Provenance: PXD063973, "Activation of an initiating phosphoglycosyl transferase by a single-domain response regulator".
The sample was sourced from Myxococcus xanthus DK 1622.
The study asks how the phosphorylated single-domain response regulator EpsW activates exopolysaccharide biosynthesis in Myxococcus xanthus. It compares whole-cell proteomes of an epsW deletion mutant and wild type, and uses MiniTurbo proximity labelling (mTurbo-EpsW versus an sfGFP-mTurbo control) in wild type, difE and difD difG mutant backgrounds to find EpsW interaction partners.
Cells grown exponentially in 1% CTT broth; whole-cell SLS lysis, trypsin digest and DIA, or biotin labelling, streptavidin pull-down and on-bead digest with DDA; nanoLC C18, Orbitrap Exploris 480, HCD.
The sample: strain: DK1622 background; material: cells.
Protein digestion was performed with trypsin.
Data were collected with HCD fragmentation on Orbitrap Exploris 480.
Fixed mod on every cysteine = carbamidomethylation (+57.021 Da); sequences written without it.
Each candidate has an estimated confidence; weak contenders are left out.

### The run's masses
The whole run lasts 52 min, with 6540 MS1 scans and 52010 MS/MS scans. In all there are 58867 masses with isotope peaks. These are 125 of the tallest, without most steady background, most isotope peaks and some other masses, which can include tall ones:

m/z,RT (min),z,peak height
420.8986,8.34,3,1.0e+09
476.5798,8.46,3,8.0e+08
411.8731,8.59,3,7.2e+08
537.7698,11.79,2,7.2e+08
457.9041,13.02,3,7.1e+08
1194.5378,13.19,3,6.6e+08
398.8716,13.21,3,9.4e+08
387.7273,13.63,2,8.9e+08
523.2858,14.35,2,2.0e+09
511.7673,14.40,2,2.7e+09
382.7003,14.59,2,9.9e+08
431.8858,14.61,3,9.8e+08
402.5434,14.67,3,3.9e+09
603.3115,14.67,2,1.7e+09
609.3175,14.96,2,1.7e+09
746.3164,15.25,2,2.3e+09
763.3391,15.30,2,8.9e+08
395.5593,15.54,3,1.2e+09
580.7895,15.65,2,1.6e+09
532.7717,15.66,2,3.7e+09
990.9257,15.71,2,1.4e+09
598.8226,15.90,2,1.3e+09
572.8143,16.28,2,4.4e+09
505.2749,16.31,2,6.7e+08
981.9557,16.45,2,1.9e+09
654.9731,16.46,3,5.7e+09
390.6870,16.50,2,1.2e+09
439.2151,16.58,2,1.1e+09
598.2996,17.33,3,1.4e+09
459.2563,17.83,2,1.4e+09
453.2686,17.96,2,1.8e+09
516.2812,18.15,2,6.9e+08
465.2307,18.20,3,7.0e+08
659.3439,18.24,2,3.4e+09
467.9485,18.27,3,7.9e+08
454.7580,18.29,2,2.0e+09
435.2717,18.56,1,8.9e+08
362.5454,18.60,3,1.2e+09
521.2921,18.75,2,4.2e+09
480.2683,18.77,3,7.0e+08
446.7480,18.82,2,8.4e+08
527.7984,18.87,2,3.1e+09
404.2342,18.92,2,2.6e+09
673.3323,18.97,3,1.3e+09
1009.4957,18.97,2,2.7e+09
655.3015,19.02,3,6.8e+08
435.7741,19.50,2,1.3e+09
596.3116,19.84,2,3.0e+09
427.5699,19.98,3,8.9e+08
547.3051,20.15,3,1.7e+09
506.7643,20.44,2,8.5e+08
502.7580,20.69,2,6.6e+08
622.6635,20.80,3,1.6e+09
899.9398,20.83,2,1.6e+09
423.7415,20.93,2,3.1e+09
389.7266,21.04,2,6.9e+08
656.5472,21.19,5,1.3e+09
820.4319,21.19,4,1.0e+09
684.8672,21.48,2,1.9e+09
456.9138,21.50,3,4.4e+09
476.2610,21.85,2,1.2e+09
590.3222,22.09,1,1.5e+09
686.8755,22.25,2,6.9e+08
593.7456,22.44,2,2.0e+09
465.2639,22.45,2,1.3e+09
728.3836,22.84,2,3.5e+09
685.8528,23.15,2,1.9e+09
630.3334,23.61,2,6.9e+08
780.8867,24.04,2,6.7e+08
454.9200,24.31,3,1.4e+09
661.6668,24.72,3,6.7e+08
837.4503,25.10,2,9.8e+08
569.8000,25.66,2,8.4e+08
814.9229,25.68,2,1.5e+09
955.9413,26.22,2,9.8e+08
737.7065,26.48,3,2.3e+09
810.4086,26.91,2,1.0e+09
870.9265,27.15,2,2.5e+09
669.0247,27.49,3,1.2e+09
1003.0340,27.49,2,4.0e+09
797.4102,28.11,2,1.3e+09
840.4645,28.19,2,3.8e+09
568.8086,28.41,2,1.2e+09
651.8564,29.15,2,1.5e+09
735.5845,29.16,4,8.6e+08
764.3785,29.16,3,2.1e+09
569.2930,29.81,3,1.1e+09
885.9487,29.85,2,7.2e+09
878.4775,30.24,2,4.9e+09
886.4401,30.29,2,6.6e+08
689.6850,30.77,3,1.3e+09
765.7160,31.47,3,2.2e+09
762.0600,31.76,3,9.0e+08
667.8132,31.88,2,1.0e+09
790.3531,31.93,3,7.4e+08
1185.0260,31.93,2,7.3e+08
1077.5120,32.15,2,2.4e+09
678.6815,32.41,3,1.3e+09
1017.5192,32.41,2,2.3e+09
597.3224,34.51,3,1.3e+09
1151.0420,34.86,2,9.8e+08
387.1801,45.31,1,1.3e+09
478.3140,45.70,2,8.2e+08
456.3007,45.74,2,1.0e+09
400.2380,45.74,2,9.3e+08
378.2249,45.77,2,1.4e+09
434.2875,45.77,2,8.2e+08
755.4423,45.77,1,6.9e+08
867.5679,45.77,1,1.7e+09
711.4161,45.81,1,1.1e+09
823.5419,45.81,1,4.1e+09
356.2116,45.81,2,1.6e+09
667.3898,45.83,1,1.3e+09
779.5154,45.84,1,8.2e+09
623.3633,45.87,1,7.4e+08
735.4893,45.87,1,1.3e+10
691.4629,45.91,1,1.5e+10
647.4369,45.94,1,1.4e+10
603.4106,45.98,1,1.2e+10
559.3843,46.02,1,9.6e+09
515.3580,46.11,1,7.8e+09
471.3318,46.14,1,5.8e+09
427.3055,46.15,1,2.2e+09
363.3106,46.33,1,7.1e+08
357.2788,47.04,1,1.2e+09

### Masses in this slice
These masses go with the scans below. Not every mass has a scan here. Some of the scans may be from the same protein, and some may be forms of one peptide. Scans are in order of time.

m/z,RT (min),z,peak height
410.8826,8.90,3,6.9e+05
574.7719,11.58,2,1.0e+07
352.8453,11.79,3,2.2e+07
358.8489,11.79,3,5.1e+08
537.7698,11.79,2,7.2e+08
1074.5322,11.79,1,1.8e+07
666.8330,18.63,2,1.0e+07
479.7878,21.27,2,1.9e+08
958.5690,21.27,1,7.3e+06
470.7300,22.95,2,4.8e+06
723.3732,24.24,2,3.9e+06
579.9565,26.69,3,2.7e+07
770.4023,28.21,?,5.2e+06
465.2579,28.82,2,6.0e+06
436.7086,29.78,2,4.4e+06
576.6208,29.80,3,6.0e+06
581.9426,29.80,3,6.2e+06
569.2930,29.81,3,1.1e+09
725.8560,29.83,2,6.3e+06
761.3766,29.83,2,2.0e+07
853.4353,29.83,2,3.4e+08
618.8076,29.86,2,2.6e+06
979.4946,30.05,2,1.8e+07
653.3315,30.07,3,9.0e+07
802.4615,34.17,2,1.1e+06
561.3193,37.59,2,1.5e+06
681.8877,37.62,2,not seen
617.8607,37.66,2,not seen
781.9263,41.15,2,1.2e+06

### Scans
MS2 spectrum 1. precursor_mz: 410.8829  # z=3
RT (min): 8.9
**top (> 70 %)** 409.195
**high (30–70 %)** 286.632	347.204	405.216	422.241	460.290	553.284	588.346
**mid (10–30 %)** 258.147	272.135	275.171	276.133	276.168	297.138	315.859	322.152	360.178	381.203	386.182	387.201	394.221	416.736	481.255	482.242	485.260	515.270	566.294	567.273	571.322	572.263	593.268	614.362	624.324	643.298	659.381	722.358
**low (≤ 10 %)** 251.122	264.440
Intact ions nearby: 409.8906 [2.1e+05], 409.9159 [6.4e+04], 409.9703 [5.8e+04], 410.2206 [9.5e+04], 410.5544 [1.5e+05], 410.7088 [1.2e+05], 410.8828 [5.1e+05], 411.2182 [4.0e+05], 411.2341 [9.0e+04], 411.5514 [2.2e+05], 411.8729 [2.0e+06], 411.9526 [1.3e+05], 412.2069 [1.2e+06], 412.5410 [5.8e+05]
Labelled peaks: 409.20: b3, 460.29: y4, 347.20: y3, 588.35: y5, 286.63: b4^2+, 659.38: y6, 322.15: b5^2+, 386.18: b6^2+, 571.32: y5-NH3, 643.30: b5, 272.14: b2, 572.26: b4, 276.17: y2, 381.20: a3
ID: RDHYAQLATR 0.99

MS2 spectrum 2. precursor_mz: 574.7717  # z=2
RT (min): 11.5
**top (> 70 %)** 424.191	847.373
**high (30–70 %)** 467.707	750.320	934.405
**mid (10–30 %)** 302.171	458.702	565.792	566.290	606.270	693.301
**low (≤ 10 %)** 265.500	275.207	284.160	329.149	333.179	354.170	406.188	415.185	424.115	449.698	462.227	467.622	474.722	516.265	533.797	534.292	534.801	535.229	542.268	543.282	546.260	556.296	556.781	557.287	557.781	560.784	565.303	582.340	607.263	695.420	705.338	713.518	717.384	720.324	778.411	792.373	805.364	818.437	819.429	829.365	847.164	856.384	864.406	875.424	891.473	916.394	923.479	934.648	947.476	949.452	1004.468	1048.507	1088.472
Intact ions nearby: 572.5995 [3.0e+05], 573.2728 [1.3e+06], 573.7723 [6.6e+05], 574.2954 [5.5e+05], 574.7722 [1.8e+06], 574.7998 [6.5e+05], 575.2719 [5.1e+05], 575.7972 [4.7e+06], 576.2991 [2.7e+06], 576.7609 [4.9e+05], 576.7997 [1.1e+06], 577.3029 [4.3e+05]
Labelled peaks: 424.19: y8^2+, 847.37: y8, 934.41: y9, 467.71: y9^2+, 750.32: y7, 302.17: b3, 458.70: y9-H2O^2+, 693.30: y6, 606.27: y5, 415.19: y8-H2O^2+, 535.23: y4, 406.19: y3, 916.39: y9-H2O, 284.16: b3-H2O, 829.37: y8-H2O, 543.28: b6
ID: TLSPGSAECAR 0.99

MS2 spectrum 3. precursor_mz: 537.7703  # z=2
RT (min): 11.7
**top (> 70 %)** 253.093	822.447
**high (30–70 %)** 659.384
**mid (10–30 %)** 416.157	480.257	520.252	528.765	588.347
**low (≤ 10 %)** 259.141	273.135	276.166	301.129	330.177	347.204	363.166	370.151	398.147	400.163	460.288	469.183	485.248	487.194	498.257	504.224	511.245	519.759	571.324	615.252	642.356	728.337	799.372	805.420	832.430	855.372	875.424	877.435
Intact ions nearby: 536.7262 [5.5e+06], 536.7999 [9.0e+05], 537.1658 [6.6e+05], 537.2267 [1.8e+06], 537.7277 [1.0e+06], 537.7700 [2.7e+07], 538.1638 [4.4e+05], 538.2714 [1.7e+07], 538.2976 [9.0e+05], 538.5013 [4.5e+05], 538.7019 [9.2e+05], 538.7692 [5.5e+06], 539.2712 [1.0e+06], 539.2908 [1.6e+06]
Relative to scan 1, the neutral mass is about 156.10 Da lighter. Recurring here: scan 1's y2, y3, y4, y5 and y6. Moved by the same mass: that scan's b3 to 253.09 (b2 here), b4 to 416.16 (b3 here), b5 to 487.19 (b4 here).
Labelled peaks: 253.09: b2, 822.45: y7, 659.38: y6, 416.16: b3, 528.77: precursor-H2O^2+, 480.26: y8^2+, 588.35: y5, 460.29: y4, 347.20: y3, 398.15: b3-H2O, 487.19: b4, 615.25: b5, 301.13: internal HY, 276.17: y2, 805.42: y7-NH3, 259.14: y2-NH3, 273.14: internal HY-CO, 728.34: b6, 571.32: y5-NH3, 469.18: b4-H2O, 363.17: internal YAQ, 642.36: y6-NH3, 799.37: b7, 330.18: y3-NH3
ID: DHYAQLATR 0.99

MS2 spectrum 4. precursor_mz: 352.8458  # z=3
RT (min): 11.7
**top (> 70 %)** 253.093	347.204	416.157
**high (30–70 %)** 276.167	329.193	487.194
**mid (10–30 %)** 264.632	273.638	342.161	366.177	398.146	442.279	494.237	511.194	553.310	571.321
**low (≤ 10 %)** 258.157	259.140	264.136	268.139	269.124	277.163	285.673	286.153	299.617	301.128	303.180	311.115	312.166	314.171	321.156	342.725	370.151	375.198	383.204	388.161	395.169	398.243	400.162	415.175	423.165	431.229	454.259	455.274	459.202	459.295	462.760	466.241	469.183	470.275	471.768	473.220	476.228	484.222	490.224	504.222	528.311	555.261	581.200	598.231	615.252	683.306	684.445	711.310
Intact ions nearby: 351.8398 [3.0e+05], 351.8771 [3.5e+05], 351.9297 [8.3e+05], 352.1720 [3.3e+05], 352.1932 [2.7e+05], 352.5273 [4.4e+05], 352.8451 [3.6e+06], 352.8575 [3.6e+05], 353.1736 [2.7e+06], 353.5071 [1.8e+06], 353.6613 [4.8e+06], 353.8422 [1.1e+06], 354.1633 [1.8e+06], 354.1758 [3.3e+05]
Labelled peaks: no ion series assigned
ID: no reliable match

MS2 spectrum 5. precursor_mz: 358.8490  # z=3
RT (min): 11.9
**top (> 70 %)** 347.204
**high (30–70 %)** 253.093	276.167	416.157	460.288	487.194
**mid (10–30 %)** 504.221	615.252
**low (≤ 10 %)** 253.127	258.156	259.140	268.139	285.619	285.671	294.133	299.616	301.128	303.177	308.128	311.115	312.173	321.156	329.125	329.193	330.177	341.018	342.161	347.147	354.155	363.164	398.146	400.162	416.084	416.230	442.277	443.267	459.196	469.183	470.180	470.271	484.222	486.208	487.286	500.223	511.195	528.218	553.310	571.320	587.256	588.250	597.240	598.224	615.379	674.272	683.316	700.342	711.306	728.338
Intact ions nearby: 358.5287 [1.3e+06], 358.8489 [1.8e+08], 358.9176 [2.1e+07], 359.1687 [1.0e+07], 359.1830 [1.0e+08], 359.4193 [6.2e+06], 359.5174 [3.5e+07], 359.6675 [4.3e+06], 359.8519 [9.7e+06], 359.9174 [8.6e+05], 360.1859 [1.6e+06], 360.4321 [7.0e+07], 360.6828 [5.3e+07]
The same neutral mass as scan 3, at another charge and at about the same time. The peaks in common include that scan's b2, b3, b4, b5, b6, y2, y3 and y4.
Labelled peaks: 347.20: y3, 416.16: b3, 253.09: b2, 487.19: b4, 276.17: y2, 460.29: y4, 615.25: b5, 571.32: y5-NH3, 329.19: y3-H2O, 259.14: y2-NH3, 398.15: b3-H2O, 330.18: y3-NH3, 587.26: a5, 728.34: b6, 711.31: b6-NH3, 598.22: b5-NH3, 469.18: b4-H2O, 308.13: b5^2+, 442.28: y4-H2O, 597.24: b5-H2O, 299.62: b5-NH3^2+, 285.67: y5-H2O^2+, 459.20: a4, 258.16: y2-H2O, 301.13: internal HY, 700.34: a6, 500.22: internal HYAQ, 363.16: internal YAQ
ID: DHYAQLATR 0.99

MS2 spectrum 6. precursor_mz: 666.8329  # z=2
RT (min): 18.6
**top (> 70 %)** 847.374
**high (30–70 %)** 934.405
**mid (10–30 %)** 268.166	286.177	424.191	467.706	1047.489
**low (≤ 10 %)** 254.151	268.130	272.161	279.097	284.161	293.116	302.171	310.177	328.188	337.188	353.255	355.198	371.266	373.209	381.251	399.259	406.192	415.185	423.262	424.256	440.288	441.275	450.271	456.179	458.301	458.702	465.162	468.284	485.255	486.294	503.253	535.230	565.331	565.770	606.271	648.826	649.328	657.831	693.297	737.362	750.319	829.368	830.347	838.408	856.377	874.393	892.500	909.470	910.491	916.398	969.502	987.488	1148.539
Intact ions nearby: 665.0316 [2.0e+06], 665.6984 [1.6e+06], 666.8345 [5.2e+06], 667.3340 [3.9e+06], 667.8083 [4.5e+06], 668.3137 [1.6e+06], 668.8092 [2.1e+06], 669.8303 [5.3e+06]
Against scan 2, the neutral mass is about 184.12 Da heavier. The peaks in common include that scan's y4, y5, y6, y7, y8, y8^2+, y9 and y9^2+. Shifted by that mass: that scan's b3 to 486.29 (b5 here).
Labelled peaks: 847.37: y8, 934.41: y9, 424.19: y8^2+, 286.18: b3, 268.17: b3-H2O, 1047.49: y10, 467.71: y9^2+, 355.20: internal LSPG, 750.32: y7, 381.25: b4-H2O, 1148.54: y11, 468.28: b5-H2O, 302.17: internal TLS, 486.29: b5, 693.30: y6, 458.70: y9-H2O^2+, 284.16: internal TLS-H2O, 606.27: y5, 657.83: precursor-H2O^2+, 458.30: a5, 565.77: y11-H2O^2+, 830.35: y8-NH3, 406.19: y3, 399.26: b4, 371.27: a4, 916.40: y9-H2O, 535.23: y4, 565.33: b6-H2O, 415.19: y8-H2O^2+, 909.47: b10-H2O, 829.37: y8-H2O
ID: ALTLSPGSAECAR 0.99

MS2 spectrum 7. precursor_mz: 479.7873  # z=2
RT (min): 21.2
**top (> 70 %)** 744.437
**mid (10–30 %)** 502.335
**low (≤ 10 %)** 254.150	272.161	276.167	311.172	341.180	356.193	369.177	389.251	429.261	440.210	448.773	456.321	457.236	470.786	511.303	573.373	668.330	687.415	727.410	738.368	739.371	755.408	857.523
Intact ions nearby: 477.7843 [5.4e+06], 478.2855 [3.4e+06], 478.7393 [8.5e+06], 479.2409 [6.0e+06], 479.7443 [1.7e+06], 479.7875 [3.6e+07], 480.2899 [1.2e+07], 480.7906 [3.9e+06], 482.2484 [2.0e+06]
Labelled peaks: 744.44: y7, 502.34: y4, 573.37: y5, 687.42: y6, 389.25: y3, 727.41: y7-NH3, 276.17: y2, 857.52: y8, 272.16: b3, 356.19: internal LGNA, 440.21: b5-NH3, 470.79: precursor-H2O^2+, 369.18: b4-NH3, 254.15: b3-H2O, 457.24: b5, 429.26: y8^2+
ID: TLGNALLTR 0.99

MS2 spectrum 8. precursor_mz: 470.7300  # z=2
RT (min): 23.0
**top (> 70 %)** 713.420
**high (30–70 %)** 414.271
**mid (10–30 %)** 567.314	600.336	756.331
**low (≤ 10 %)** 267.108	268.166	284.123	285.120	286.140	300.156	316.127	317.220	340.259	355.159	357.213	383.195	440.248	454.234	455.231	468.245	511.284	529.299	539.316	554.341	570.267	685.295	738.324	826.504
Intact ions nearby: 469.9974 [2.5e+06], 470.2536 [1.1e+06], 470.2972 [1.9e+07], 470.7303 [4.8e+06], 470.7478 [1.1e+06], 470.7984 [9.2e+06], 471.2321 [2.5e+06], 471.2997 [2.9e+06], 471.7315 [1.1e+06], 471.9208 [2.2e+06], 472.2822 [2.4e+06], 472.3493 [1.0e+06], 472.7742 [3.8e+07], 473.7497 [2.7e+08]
Labelled peaks: 756.33: y6, 685.30: y5, 285.12: y2, 267.11: y2-H2O, 570.27: y4, 738.32: y6-H2O
ID: ALADVWEH 0.90

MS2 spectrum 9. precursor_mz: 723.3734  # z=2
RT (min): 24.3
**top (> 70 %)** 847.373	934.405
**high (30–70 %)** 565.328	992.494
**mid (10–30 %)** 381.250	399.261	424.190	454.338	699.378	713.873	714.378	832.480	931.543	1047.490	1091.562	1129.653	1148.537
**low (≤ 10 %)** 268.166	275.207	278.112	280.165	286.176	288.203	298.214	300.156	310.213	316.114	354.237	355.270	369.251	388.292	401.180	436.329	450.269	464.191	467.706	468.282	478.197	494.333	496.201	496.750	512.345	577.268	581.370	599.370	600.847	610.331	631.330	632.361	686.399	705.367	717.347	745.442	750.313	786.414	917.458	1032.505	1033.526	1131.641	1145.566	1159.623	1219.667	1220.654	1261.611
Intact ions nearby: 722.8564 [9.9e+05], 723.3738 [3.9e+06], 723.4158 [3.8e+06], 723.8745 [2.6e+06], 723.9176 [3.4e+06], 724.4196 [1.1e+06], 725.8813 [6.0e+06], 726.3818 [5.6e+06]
Against scan 6, this peptide measures about 113.08 Da heavier. Shared peaks include scan 6's y7, y8, y8^2+, y9, y9^2+, y10 and y11. Moved by the same mass: scan 6's b3 to 399.26 (b4 here), b4 to 512.35 (b5 here), b5 to 599.37 (b6 here).
Labelled peaks: 847.37: y8, 934.41: y9, 1047.49: y10, 381.25: b4-H2O, 1148.54: y11, 399.26: b4, 424.19: y8^2+, 298.21: b3, 750.31: y7, 268.17: internal ALT-H2O, 581.37: b6-H2O, 494.33: b5-H2O, 467.71: y9^2+, 512.35: b5, 1261.61: y12, 286.18: internal ALT, 599.37: b6
ID: LALTLSPGSAECAR 0.90

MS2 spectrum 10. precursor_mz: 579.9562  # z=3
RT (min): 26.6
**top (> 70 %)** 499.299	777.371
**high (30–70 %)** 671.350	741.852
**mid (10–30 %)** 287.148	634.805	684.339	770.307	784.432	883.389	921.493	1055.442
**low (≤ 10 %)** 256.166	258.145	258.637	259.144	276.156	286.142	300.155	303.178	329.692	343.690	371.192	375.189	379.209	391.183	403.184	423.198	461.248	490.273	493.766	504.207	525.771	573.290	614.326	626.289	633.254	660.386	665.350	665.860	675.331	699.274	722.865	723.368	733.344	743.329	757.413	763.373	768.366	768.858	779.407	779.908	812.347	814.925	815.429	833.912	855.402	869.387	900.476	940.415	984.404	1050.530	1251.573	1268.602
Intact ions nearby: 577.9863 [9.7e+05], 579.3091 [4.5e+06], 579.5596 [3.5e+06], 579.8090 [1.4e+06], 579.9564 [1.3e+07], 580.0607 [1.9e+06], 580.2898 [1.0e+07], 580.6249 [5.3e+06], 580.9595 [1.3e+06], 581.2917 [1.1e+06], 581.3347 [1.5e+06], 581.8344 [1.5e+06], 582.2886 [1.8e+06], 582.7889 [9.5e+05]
Labelled peaks: 777.37: y13^2+, 499.30: y4, 741.85: y12^2+, 671.35: y6, 684.34: y11^2+, 784.43: y7, 921.49: y8, 634.81: y10^2+, 461.25: y8^2+, 626.29: y10-NH3^2+, 768.37: y13-H2O^2+, 614.33: y5, 1050.53: y9, 833.91: y14^2+, 286.14: internal ADV, 768.86: y13-NH3^2+, 256.17: b3, 303.18: y2, 1251.57: y10-NH3, 1268.60: y10, 504.21: internal ADVW[Dioxidation], 733.34: y12-NH3^2+, 300.16: internal LAD, 423.20: internal HLGD, 371.19: b4, 675.33: y11-H2O^2+, 525.77: y9^2+
ID: ALADVW[Dioxidation]EHLGDPVQR 0.90

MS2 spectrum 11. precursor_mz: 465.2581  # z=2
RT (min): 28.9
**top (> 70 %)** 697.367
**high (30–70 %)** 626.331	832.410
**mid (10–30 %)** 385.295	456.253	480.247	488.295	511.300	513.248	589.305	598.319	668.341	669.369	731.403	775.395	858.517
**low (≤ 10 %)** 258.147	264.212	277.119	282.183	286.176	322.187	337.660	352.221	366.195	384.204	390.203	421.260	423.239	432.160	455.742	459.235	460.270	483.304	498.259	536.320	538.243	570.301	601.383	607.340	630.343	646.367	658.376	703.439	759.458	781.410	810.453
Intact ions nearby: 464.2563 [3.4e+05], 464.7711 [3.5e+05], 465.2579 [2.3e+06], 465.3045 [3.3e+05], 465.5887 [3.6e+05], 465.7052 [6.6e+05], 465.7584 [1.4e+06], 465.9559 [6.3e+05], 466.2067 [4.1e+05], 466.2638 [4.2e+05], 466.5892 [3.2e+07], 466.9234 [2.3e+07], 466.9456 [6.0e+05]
Labelled peaks: 697.37: b6, 626.33: b5, 513.25: b4, 456.25: precursor-H2O^2+, 669.37: a6, 810.45: b7, 384.20: b3, 366.20: b3-H2O, 286.18: y3-H2O, 390.20: internal FEL
ID: HVFELALT 0.95

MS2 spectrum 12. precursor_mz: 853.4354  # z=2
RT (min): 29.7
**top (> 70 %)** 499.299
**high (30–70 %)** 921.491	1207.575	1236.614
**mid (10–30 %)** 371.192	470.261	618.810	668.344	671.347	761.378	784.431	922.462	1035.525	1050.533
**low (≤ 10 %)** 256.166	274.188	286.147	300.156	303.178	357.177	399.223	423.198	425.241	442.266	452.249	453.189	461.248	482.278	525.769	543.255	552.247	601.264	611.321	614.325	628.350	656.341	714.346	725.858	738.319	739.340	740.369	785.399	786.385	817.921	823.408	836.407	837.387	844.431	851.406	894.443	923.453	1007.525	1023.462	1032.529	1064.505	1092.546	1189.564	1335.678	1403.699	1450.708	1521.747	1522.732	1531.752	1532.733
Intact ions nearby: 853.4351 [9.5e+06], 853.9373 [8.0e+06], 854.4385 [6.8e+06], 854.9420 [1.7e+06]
Relative to scan 10, the neutral mass is about 31.99 Da lighter. Shared peaks include that scan's y4, y5, y6, y7, y8, y8^2+, y9 and y9^2+. Shifted by that mass, divided by the ion's charge: scan 10's y10 to 1236.61, y10^2+ to 618.81, y11^2+ to 668.34, y12^2+ to 725.86, y13^2+ to 761.38.
Labelled peaks: 499.30: y4, 1207.58: b11, 921.49: y8, 1236.61: y10, 671.35: y6, 1050.53: y9, 784.43: y7, 1035.53: b9, 371.19: b4, 761.38: y13^2+, 470.26: b5, 668.34: y11^2+, 618.81: y10^2+, 725.86: y12^2+, 844.43: precursor-H2O^2+, 442.27: a5, 461.25: y8^2+, 656.34: b6, 1335.68: y11, 614.33: y5, 1450.71: y12, 1092.55: b10, 423.20: internal HLGD, 1521.75: y13, 1007.53: a9, 303.18: y2, 256.17: b3, 817.92: y14^2+, 1531.75: b14, 399.22: internal LADV, 628.35: a6, 1403.70: b13, 300.16: internal LAD, 525.77: y9^2+, 452.25: b5-H2O, 453.19: internal WEH, 1189.56: b11-H2O, 1032.53: y9-H2O
ID: ALADVWEHLGDPVQR 0.99

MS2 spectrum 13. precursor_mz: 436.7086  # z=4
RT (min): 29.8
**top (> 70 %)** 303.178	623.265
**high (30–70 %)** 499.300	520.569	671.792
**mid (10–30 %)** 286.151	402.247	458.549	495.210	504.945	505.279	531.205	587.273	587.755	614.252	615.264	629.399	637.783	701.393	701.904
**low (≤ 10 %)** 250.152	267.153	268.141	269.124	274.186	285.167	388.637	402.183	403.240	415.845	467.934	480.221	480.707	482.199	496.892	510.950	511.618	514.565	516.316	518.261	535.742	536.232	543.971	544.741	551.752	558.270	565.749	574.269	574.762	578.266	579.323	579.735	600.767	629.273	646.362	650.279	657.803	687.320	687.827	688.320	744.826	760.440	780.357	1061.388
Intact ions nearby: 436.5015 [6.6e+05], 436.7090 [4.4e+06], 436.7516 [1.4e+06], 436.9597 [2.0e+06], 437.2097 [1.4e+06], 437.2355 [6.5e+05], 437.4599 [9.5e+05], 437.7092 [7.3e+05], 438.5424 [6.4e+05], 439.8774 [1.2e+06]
Compared with scan 12, this peptide measures about 37.95 Da heavier. Shared peaks include that scan's y2 and y4. Shifted by that mass, divided by the ion's charge: that scan's y9^2+ to 544.74, y10^2+ to 637.78, y11^2+ to 687.32, y12^2+ to 744.83, y13^2+ to 780.36.
Labelled peaks: 303.18: y2, 623.27: b11^2+, 520.57: y13^3+, 499.30: y4, 671.79: b12^2+, 286.15: y2-NH3, 402.25: y3, 458.55: y11^3+, 614.25: b11-H2O^2+, 637.78: y10^2+, 250.15: y4^2+, 558.27: y14^3+, 744.83: y12^2+, 285.17: y2-H2O, 496.89: y12^3+, 480.71: b8^2+, 565.75: b10^2+, 687.83: y11^2+ isotope, 629.27: y10-NH3^2+, 687.32: y11^2+, 780.36: y13^2+, 544.74: y9^2+, 535.74: y9-H2O^2+, 536.23: y9-NH3^2+
ID: ALADVWEHLGDPVQR plus a calcium ion in place of two protons (+37.947 Da), site not determined 0.90

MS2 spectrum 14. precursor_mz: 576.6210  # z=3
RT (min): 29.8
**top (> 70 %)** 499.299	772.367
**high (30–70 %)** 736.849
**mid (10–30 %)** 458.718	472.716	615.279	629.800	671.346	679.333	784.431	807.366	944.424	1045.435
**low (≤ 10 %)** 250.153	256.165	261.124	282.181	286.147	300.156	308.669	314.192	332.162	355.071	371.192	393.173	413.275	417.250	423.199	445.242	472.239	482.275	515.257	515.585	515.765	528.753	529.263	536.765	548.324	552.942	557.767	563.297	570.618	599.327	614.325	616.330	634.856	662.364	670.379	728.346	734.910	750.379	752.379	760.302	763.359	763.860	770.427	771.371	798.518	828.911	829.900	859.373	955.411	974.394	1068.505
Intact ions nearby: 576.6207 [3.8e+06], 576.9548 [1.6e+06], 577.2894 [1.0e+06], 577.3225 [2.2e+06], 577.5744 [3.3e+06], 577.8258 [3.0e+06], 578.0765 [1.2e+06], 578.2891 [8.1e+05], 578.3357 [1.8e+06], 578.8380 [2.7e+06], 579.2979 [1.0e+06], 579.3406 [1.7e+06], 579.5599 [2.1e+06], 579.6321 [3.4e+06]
Relative to scan 12, the neutral mass is about 21.98 Da heavier. Recurring here: that scan's b3, b4, y4, y5, y6 and y7. Moved by the same mass, divided by the ion's charge: scan 12's y9^2+ to 536.77, y10^2+ to 629.80, y11^2+ to 679.33, y12^2+ to 736.85, y13^2+ to 772.37.
Labelled peaks: 772.37: y13^2+, 499.30: y4, 736.85: y12^2+, 671.35: y6, 472.72: b8^2+, 679.33: y11^2+, 629.80: y10^2+, 807.37: b7, 615.28: b11^2+, 944.42: b8, 784.43: y7, 828.91: y14^2+, 552.94: y14^3+, 250.15: y4^2+, 614.33: y5, 371.19: b4, 256.17: b3, 529.26: b9^2+, 557.77: b10^2+, 536.77: y9^2+, 482.28: y4-NH3, 763.86: y13-NH3^2+, 300.16: internal LAD, 763.36: y13-H2O^2+, 423.20: internal HLGD, 570.62: precursor-H2O^3+
ID: ALADVWEHLGDPVQR with a sodium ion in place of a proton (+21.982 Da) (unlocalised) 0.90

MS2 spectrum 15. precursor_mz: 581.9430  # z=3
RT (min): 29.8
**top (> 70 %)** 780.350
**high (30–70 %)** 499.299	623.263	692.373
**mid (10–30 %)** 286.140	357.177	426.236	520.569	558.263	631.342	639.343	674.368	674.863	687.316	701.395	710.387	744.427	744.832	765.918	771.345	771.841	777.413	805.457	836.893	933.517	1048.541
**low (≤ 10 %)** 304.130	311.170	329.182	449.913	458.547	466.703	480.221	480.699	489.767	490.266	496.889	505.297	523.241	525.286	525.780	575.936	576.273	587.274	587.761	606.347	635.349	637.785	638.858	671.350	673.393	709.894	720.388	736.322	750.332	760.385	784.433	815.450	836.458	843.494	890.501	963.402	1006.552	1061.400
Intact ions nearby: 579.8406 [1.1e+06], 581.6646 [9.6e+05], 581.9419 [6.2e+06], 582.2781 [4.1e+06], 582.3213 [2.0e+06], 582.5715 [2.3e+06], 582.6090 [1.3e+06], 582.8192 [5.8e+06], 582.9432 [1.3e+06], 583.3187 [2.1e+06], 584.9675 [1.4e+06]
The same neutral mass as scan 13, in a different charge state and at about the same time. Recurring here: scan 13's y4, y10^2+, y11^2+, y12^2+, y12^3+, y13^2+, y13^3+ and y14^3+.
Labelled peaks: 780.35: y13^2+, 499.30: y4, 623.26: b11^2+, 558.26: y14^3+, 744.83: y12^2+, 687.32: y11^2+, 771.84: y13-NH3^2+, 520.57: y13^3+, 836.89: y14^2+, 771.35: y13-H2O^2+, 286.14: internal ADV, 480.70: b8^2+, 637.79: y10^2+, 576.27: precursor-NH3^3+, 671.35: y6, 575.94: precursor-H2O^3+, 736.32: y12-NH3^2+, 784.43: y7, 496.89: y12^3+
ID: ALADVWEHLGDPVQR plus a calcium ion in place of two protons (+37.947 Da), site not determined 0.90

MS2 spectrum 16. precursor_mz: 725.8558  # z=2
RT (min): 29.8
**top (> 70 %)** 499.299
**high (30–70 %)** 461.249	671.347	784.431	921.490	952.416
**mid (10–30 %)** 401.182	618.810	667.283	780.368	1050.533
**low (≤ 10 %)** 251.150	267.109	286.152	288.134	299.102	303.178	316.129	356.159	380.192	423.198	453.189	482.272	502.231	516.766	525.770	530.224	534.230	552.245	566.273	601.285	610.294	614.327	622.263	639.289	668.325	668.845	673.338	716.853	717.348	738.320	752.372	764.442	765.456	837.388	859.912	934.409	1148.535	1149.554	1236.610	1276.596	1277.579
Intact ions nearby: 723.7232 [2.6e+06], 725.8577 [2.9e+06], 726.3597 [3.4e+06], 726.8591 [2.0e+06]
Against scan 12, the neutral mass is about 255.16 Da lighter. The two peak together, so the shorter may have broken off the longer in the ion source. Shared peaks include that scan's y6, y7, y8, y8^2+, y9, y9^2+, y10 and y10^2+. Shifted by that mass: scan 12's b6 to 401.18 (b3 here), b9 to 780.37 (b6 here), b10 to 837.39 (b7 here), b11 to 952.42 (b8 here), b13 to 1148.54 (b10 here).
Labelled peaks: 499.30: y4, 671.35: y6, 952.42: b8, 784.43: y7, 921.49: y8, 461.25: y8^2+, 618.81: y10^2+, 667.28: b5, 780.37: b6, 1050.53: y9, 401.18: b3, 639.29: a5, 525.77: y9^2+, 316.13: internal WE, 717.35: precursor-NH3^2+, 530.22: b4, 423.20: internal HLGD, 716.85: precursor-H2O^2+, 1236.61: y10, 614.33: y5, 752.37: a6, 837.39: b7, 453.19: internal WEH, 516.77: y9-H2O^2+, 251.15: internal HL, 610.29: y10-NH3^2+, 303.18: y2, 267.11: internal EH, 286.15: y2-NH3, 482.27: y4-NH3, 1276.60: b11, 1148.54: b10, 380.19: internal EHL, 566.27: internal WEHL, 934.41: b8-H2O, 288.13: internal WE-CO, 502.23: a4
ID: DVWEHLGDPVQR 0.99

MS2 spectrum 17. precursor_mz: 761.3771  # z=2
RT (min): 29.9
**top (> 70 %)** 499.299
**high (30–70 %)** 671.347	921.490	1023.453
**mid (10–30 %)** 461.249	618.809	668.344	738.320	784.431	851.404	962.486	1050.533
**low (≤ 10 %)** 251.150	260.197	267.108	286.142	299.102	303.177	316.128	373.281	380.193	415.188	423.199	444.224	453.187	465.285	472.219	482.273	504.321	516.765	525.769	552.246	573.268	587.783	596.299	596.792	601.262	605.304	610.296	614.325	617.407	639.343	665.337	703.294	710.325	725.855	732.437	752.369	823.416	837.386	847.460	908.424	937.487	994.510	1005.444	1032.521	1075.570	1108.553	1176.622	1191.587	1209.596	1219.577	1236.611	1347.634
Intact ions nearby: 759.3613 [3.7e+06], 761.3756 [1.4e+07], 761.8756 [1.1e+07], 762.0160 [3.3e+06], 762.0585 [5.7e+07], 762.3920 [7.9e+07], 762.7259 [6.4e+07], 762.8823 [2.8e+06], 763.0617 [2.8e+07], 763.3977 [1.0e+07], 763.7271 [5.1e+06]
Compared with scan 16, this peptide measures about 71.04 Da heavier. The two peak together, so the shorter may have broken off the longer in the ion source. Shared peaks include scan 16's y6, y7, y8, y8^2+, y9, y9^2+, y10 and y10^2+. Moved by the same mass: scan 16's b3 to 472.22 (b4 here), b4 to 601.26 (b5 here), b5 to 738.32 (b6 here), b6 to 851.40 (b7 here), b7 to 908.42 (b8 here).
Labelled peaks: 499.30: y4, 671.35: y6, 1023.45: b9, 921.49: y8, 784.43: y7, 668.34: y11^2+, 738.32: b6, 461.25: y8^2+, 1050.53: y9, 851.40: b7, 618.81: y10^2+, 286.14: b3, 601.26: b5, 710.33: a6, 472.22: b4, 1236.61: y10, 525.77: y9^2+, 752.37: precursor-H2O^2+, 423.20: internal HLGD, 614.33: y5, 444.22: a4, 908.42: b8, 303.18: y2, 316.13: internal WE, 516.77: y9-H2O^2+, 267.11: internal EH, 251.15: internal HL, 1347.63: b12, 453.19: internal WEH, 1219.58: b11, 482.27: y4-NH3, 610.30: b11^2+, 725.86: y12^2+, 573.27: a5, 380.19: internal EHL, 1032.52: y9-H2O, 1005.44: b9-H2O
ID: ADVWEHLGDPVQR 0.99

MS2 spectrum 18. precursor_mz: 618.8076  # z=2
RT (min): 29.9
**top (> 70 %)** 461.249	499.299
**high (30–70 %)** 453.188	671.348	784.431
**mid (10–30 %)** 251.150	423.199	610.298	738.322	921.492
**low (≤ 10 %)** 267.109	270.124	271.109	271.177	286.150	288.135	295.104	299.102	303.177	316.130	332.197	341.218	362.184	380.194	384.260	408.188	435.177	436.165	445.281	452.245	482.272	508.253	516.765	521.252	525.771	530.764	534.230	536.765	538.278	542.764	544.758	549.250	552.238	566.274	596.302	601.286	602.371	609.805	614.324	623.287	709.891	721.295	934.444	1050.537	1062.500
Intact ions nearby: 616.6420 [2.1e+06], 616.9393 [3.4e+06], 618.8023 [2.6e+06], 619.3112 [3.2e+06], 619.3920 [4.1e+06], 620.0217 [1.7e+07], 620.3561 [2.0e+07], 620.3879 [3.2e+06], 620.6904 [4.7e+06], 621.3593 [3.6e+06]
Relative to scan 16, this peptide measures about 214.10 Da lighter. Shared peaks include scan 16's y4, y5, y6, y7, y8, y8^2+, y9 and y9^2+. Shifted by that mass: that scan's b4 to 316.13 (b2 here), b5 to 453.19 (b3 here), b6 to 566.27 (b4 here), b8 to 738.32 (b6 here), b10 to 934.44 (b8 here).
Labelled peaks: 499.30: y4, 461.25: y8^2+, 671.35: y6, 453.19: b3, 784.43: y7, 610.30: precursor-NH3^2+, 738.32: b6, 921.49: y8, 251.15: internal HL, 423.20: internal HLGD, 566.27: b4, 525.77: y9^2+, 267.11: internal EH, 516.77: y9-H2O^2+, 435.18: b3-H2O, 538.28: a4, 614.32: y5, 316.13: b2, 288.14: a2, 1050.54: y9, 482.27: y4-NH3, 380.19: internal EHL, 609.81: precursor-H2O^2+, 286.15: y2-NH3, 452.25: y8-H2O^2+, 303.18: y2, 934.44: b8, 1062.50: b9, 362.18: internal EHL-H2O
ID: WEHLGDPVQR 0.99

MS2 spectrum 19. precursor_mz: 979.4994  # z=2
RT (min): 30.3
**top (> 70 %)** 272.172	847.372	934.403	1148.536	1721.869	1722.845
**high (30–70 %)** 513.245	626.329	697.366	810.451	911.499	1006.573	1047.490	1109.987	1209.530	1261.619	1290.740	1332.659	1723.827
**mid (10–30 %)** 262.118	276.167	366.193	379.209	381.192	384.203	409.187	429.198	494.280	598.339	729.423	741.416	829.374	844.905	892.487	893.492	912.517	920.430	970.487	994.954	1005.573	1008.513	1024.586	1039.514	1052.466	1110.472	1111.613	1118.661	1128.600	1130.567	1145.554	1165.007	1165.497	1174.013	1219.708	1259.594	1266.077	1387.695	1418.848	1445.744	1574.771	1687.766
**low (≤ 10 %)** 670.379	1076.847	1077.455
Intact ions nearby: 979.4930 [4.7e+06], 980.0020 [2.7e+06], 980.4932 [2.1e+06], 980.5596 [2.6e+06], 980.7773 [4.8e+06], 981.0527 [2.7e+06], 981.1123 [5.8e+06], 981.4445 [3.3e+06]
Relative to scan 9, the neutral mass is about 512.25 Da heavier. Recurring here: scan 9's y8, y9, y10, y11 and y12. Shifted by that mass: scan 9's b3 to 810.45 (b7 here), b4 to 911.50 (b8 here), b5 to 1024.59 (b9 here), b6 to 1111.61 (b10 here).
Labelled peaks: 934.40: y9, 847.37: y8, 1148.54: y11, 697.37: b6, 1261.62: y12, 1332.66: y13, 810.45: b7, 1047.49: y10, 626.33: b5, 513.25: b4, 1006.57: b9-H2O, 911.50: b8, 1111.61: b10, 1445.74: y14, 893.49: b8-H2O, 1024.59: b9, 366.19: b3-H2O, 1574.77: y15, 384.20: b3, 970.49: precursor-H2O^2+, 598.34: a5
ID: HVFELALTLSPGSAECAR 0.90
Apparently also in the isolation window: GFGFIAQDDGGADVFCHHTAIQTDGFR (3+, m/z 980.44): 262.12: b3, 379.21: y3, 409.19: b4, 1008.51: y9

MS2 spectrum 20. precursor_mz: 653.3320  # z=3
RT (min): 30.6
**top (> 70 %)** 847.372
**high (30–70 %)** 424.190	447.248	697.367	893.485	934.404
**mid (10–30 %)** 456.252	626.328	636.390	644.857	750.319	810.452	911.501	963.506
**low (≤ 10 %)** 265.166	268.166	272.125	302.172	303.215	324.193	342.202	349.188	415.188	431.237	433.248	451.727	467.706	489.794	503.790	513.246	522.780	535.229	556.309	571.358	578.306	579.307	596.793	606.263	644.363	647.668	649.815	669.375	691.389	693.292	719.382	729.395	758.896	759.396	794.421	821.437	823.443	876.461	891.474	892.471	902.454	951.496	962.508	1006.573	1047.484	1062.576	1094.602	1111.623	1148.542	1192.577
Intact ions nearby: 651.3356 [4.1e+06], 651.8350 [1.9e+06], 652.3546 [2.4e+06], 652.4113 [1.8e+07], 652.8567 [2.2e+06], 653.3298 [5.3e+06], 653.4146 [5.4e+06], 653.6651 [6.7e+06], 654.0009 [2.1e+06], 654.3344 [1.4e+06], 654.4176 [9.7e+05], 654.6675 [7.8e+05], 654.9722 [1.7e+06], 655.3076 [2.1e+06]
The same neutral mass as scan 19, in a different charge state and at about the same time. Shared peaks include that scan's b6, b7, b8, b10, y8, y9, y10 and y11.
Labelled peaks: 847.37: y8, 424.19: y8^2+, 697.37: b6, 934.40: y9, 893.49: b8-H2O, 447.25: b8-H2O^2+, 810.45: b7, 750.32: y7, 911.50: b8, 626.33: b5, 456.25: b8^2+, 467.71: y9^2+, 693.29: y6, 902.45: y17-NH3^2+, 1047.48: y10, 503.79: b9-H2O^2+, 513.25: b4, 606.26: y5, 415.19: y8-H2O^2+, 535.23: y4, 556.31: b10^2+, 1006.57: b9-H2O, 349.19: b6^2+, 1148.54: y11, 302.17: internal TLS, 1111.62: b10, 669.38: a6
ID: HVFELALTLSPGSAECAR 0.99
Apparently also in the isolation window: ELVAAELFGAQR (2+, m/z 652.36): 342.20: b3, 431.24: y4, 578.31: y5, 691.39: y6, 891.47: y8, 962.51: y9

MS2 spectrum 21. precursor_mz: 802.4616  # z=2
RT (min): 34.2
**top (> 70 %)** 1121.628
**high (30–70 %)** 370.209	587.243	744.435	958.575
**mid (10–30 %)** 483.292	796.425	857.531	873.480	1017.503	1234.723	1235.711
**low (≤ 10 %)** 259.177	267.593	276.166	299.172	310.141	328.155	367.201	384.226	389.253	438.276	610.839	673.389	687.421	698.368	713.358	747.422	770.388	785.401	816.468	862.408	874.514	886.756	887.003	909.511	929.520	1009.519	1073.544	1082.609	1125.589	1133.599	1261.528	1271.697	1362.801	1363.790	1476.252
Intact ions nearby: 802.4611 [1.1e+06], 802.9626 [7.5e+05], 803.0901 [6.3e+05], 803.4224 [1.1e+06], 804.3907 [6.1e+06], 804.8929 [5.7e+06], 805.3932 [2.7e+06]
Relative to scan 7, the neutral mass is about 645.35 Da heavier. The peaks in common include scan 7's y2, y3, y6, y7 and y8.
Labelled peaks: 1121.63: y10, 744.44: y7, 958.58: y9, 370.21: b4, 1234.72: y11, 857.53: y8, 483.29: b5, 276.17: y2, 687.42: y6, 299.17: internal AVQ, 673.39: y12-NH3^2+, 389.25: y3
ID: AAVQIYTLGNALLTR 0.99

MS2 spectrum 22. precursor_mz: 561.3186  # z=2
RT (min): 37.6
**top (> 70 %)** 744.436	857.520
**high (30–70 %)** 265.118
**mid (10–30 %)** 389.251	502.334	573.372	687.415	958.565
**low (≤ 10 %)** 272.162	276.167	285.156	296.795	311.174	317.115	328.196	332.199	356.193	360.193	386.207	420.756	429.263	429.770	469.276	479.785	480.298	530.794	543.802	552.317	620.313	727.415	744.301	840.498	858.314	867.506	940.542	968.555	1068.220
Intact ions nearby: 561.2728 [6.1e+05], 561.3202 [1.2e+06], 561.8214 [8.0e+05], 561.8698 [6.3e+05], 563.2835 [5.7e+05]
Against scan 7, this peptide measures about 163.06 Da heavier. The peaks in common include that scan's y2, y3, y4, y5, y6, y7, y8 and y8^2+.
Labelled peaks: 857.52: y8, 744.44: y7, 265.12: b2, 958.57: y9, 687.42: y6, 502.33: y4, 573.37: y5, 389.25: y3, 360.19: b3-H2O, 276.17: y2, 552.32: precursor-H2O^2+, 727.42: y7-NH3, 356.19: internal LGNA, 429.26: y8^2+, 840.50: y8-NH3, 285.16: internal LGN, 272.16: internal TLG, 479.79: y9^2+
ID: YTLGNALLTR 0.99

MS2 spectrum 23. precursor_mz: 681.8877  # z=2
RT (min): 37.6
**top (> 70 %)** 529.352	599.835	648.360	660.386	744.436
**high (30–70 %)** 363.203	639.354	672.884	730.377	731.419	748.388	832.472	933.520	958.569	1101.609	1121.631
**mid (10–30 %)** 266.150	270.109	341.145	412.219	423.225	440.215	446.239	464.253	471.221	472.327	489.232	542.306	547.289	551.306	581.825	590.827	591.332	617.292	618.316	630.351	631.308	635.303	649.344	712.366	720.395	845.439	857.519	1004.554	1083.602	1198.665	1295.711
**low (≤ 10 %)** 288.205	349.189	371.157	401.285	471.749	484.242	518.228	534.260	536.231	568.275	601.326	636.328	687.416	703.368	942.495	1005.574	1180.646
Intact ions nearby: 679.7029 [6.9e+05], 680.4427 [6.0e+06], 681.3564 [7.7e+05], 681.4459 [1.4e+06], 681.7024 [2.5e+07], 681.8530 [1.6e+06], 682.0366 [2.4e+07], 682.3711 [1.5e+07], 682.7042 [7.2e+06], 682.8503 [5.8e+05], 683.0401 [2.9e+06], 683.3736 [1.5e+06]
Compared with scan 22, the neutral mass is about 241.14 Da heavier. The peaks in common include that scan's y6, y7, y8 and y9.
Labelled peaks: 744.44: y7, 1121.63: y10, 672.88: precursor-H2O^2+, 958.57: y9, 857.52: y8, 489.23: b4-NH3, 687.42: y6
ID: QIYTLGNALLTR 0.85

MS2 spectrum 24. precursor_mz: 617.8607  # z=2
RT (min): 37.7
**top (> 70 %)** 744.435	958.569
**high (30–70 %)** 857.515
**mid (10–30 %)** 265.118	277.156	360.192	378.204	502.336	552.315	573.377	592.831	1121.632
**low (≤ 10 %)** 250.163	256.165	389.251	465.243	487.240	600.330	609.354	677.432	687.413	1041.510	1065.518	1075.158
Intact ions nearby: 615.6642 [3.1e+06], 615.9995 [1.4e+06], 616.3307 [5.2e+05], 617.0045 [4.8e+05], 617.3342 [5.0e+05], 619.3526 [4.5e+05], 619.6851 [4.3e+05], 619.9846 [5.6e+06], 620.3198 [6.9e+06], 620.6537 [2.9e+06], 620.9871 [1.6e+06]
Relative to scan 22, this peptide measures about 113.08 Da heavier. The peaks in common include scan 22's y3, y4, y5, y6, y7, y8 and y9. Moved by the same mass: scan 22's b2 to 378.20 (b3 here).
Labelled peaks: 958.57: y9, 744.44: y7, 857.52: y8, 277.16: b2, 378.20: b3, 1121.63: y10, 573.38: y5, 360.19: b3-H2O, 502.34: y4, 265.12: internal YT, 552.32: y10-H2O^2+, 389.25: y3, 687.41: y6, 609.35: precursor-NH3^2+
ID: IYTLGNALLTR 0.99

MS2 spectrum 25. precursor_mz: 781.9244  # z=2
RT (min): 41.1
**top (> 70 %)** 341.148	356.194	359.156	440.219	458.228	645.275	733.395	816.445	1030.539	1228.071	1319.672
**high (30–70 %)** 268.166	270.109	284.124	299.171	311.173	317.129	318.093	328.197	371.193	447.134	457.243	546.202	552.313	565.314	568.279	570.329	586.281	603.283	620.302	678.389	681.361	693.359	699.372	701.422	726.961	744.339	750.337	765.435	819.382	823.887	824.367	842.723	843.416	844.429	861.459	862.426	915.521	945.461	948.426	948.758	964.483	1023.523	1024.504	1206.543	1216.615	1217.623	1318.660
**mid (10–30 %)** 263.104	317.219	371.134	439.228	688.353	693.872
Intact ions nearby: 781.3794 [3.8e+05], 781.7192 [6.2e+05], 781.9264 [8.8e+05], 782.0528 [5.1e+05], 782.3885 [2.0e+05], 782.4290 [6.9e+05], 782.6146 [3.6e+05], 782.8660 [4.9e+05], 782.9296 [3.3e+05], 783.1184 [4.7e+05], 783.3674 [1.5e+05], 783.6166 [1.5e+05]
Labelled peaks: 440.22: b5-H2O, 341.15: b4-H2O, 458.23: b5, 359.16: b4, 356.19: internal LGNA, 270.11: b3-H2O, 586.28: b6, 701.42: y7, 299.17: internal AVQ, 844.43: b8-H2O, 699.37: b7, 862.43: b8, 568.28: b6-H2O, 1318.66: b13, 681.36: b7-H2O, 945.46: b9-H2O
ID: ESAAVQIYTLGNALL 0.90

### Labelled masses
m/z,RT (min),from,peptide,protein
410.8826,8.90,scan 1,RDHYAQLATR,Tetratricopeptide repeat protein (Q1D7F6)
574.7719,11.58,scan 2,TLSPGSAECAR,Tetratricopeptide repeat protein (Q1D7F6)
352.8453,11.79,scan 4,not assigned,-
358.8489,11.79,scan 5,DHYAQLATR,Tetratricopeptide repeat protein (Q1D7F6)
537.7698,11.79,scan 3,DHYAQLATR,Tetratricopeptide repeat protein (Q1D7F6)
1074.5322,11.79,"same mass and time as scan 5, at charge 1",DHYAQLATR,Tetratricopeptide repeat protein (Q1D7F6)
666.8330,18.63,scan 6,ALTLSPGSAECAR,Tetratricopeptide repeat protein (Q1D7F6)
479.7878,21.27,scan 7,TLGNALLTR,Tetratricopeptide repeat protein (Q1D7F6)
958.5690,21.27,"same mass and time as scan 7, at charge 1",TLGNALLTR,Tetratricopeptide repeat protein (Q1D7F6)
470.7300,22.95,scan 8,ALADVWEH,Tetratricopeptide repeat protein (Q1D7F6)
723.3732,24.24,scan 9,LALTLSPGSAECAR,Tetratricopeptide repeat protein (Q1D7F6)
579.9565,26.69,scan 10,ALADVW[Dioxidation]EHLGDPVQR,Tetratricopeptide repeat protein (Q1D7F6)
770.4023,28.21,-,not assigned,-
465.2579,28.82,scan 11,HVFELALT,Tetratricopeptide repeat protein (Q1D7F6)
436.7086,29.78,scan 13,ALADVWEHLGDPVQR + a calcium ion in place of two protons (+37.947 Da) (site open),Tetratricopeptide repeat protein (Q1D7F6)
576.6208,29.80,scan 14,ALADVWEHLGDPVQR with a sodium ion in place of a proton (+21.982 Da) (unlocalised),Tetratricopeptide repeat protein (Q1D7F6)
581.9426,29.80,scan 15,ALADVWEHLGDPVQR + a calcium ion in place of two protons (+37.947 Da) (site open),Tetratricopeptide repeat protein (Q1D7F6)
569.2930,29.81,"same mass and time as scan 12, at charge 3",ALADVWEHLGDPVQR,Tetratricopeptide repeat protein (Q1D7F6)
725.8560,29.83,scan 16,DVWEHLGDPVQR,Tetratricopeptide repeat protein (Q1D7F6)
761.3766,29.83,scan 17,ADVWEHLGDPVQR,Tetratricopeptide repeat protein (Q1D7F6)
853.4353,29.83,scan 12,ALADVWEHLGDPVQR,Tetratricopeptide repeat protein (Q1D7F6)
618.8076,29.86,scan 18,WEHLGDPVQR,Tetratricopeptide repeat protein (Q1D7F6)
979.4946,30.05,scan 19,HVFELALTLSPGSAECAR,Tetratricopeptide repeat protein (Q1D7F6)
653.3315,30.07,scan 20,HVFELALTLSPGSAECAR,Tetratricopeptide repeat protein (Q1D7F6)
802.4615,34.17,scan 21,AAVQIYTLGNALLTR,Tetratricopeptide repeat protein (Q1D7F6)
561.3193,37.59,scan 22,YTLGNALLTR,Tetratricopeptide repeat protein (Q1D7F6)
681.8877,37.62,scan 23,QIYTLGNALLTR,Tetratricopeptide repeat protein (Q1D7F6)
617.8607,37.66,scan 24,IYTLGNALLTR,Tetratricopeptide repeat protein (Q1D7F6)
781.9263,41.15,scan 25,ESAAVQIYTLGNALL,Tetratricopeptide repeat protein (Q1D7F6)

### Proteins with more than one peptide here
- Scans 1, 2, 3, 5, 6, 7, 8, 9, 10, 11, 12, 13, 14, 15, 16, 17, 18, 19, 20, 21, 22, 23, 24 and 25: 18 peptides of Tetratricopeptide repeat protein (MXAN_3218, Q1D7F6). These scans cover residues 110-126 and 141-182 of its 188 residues.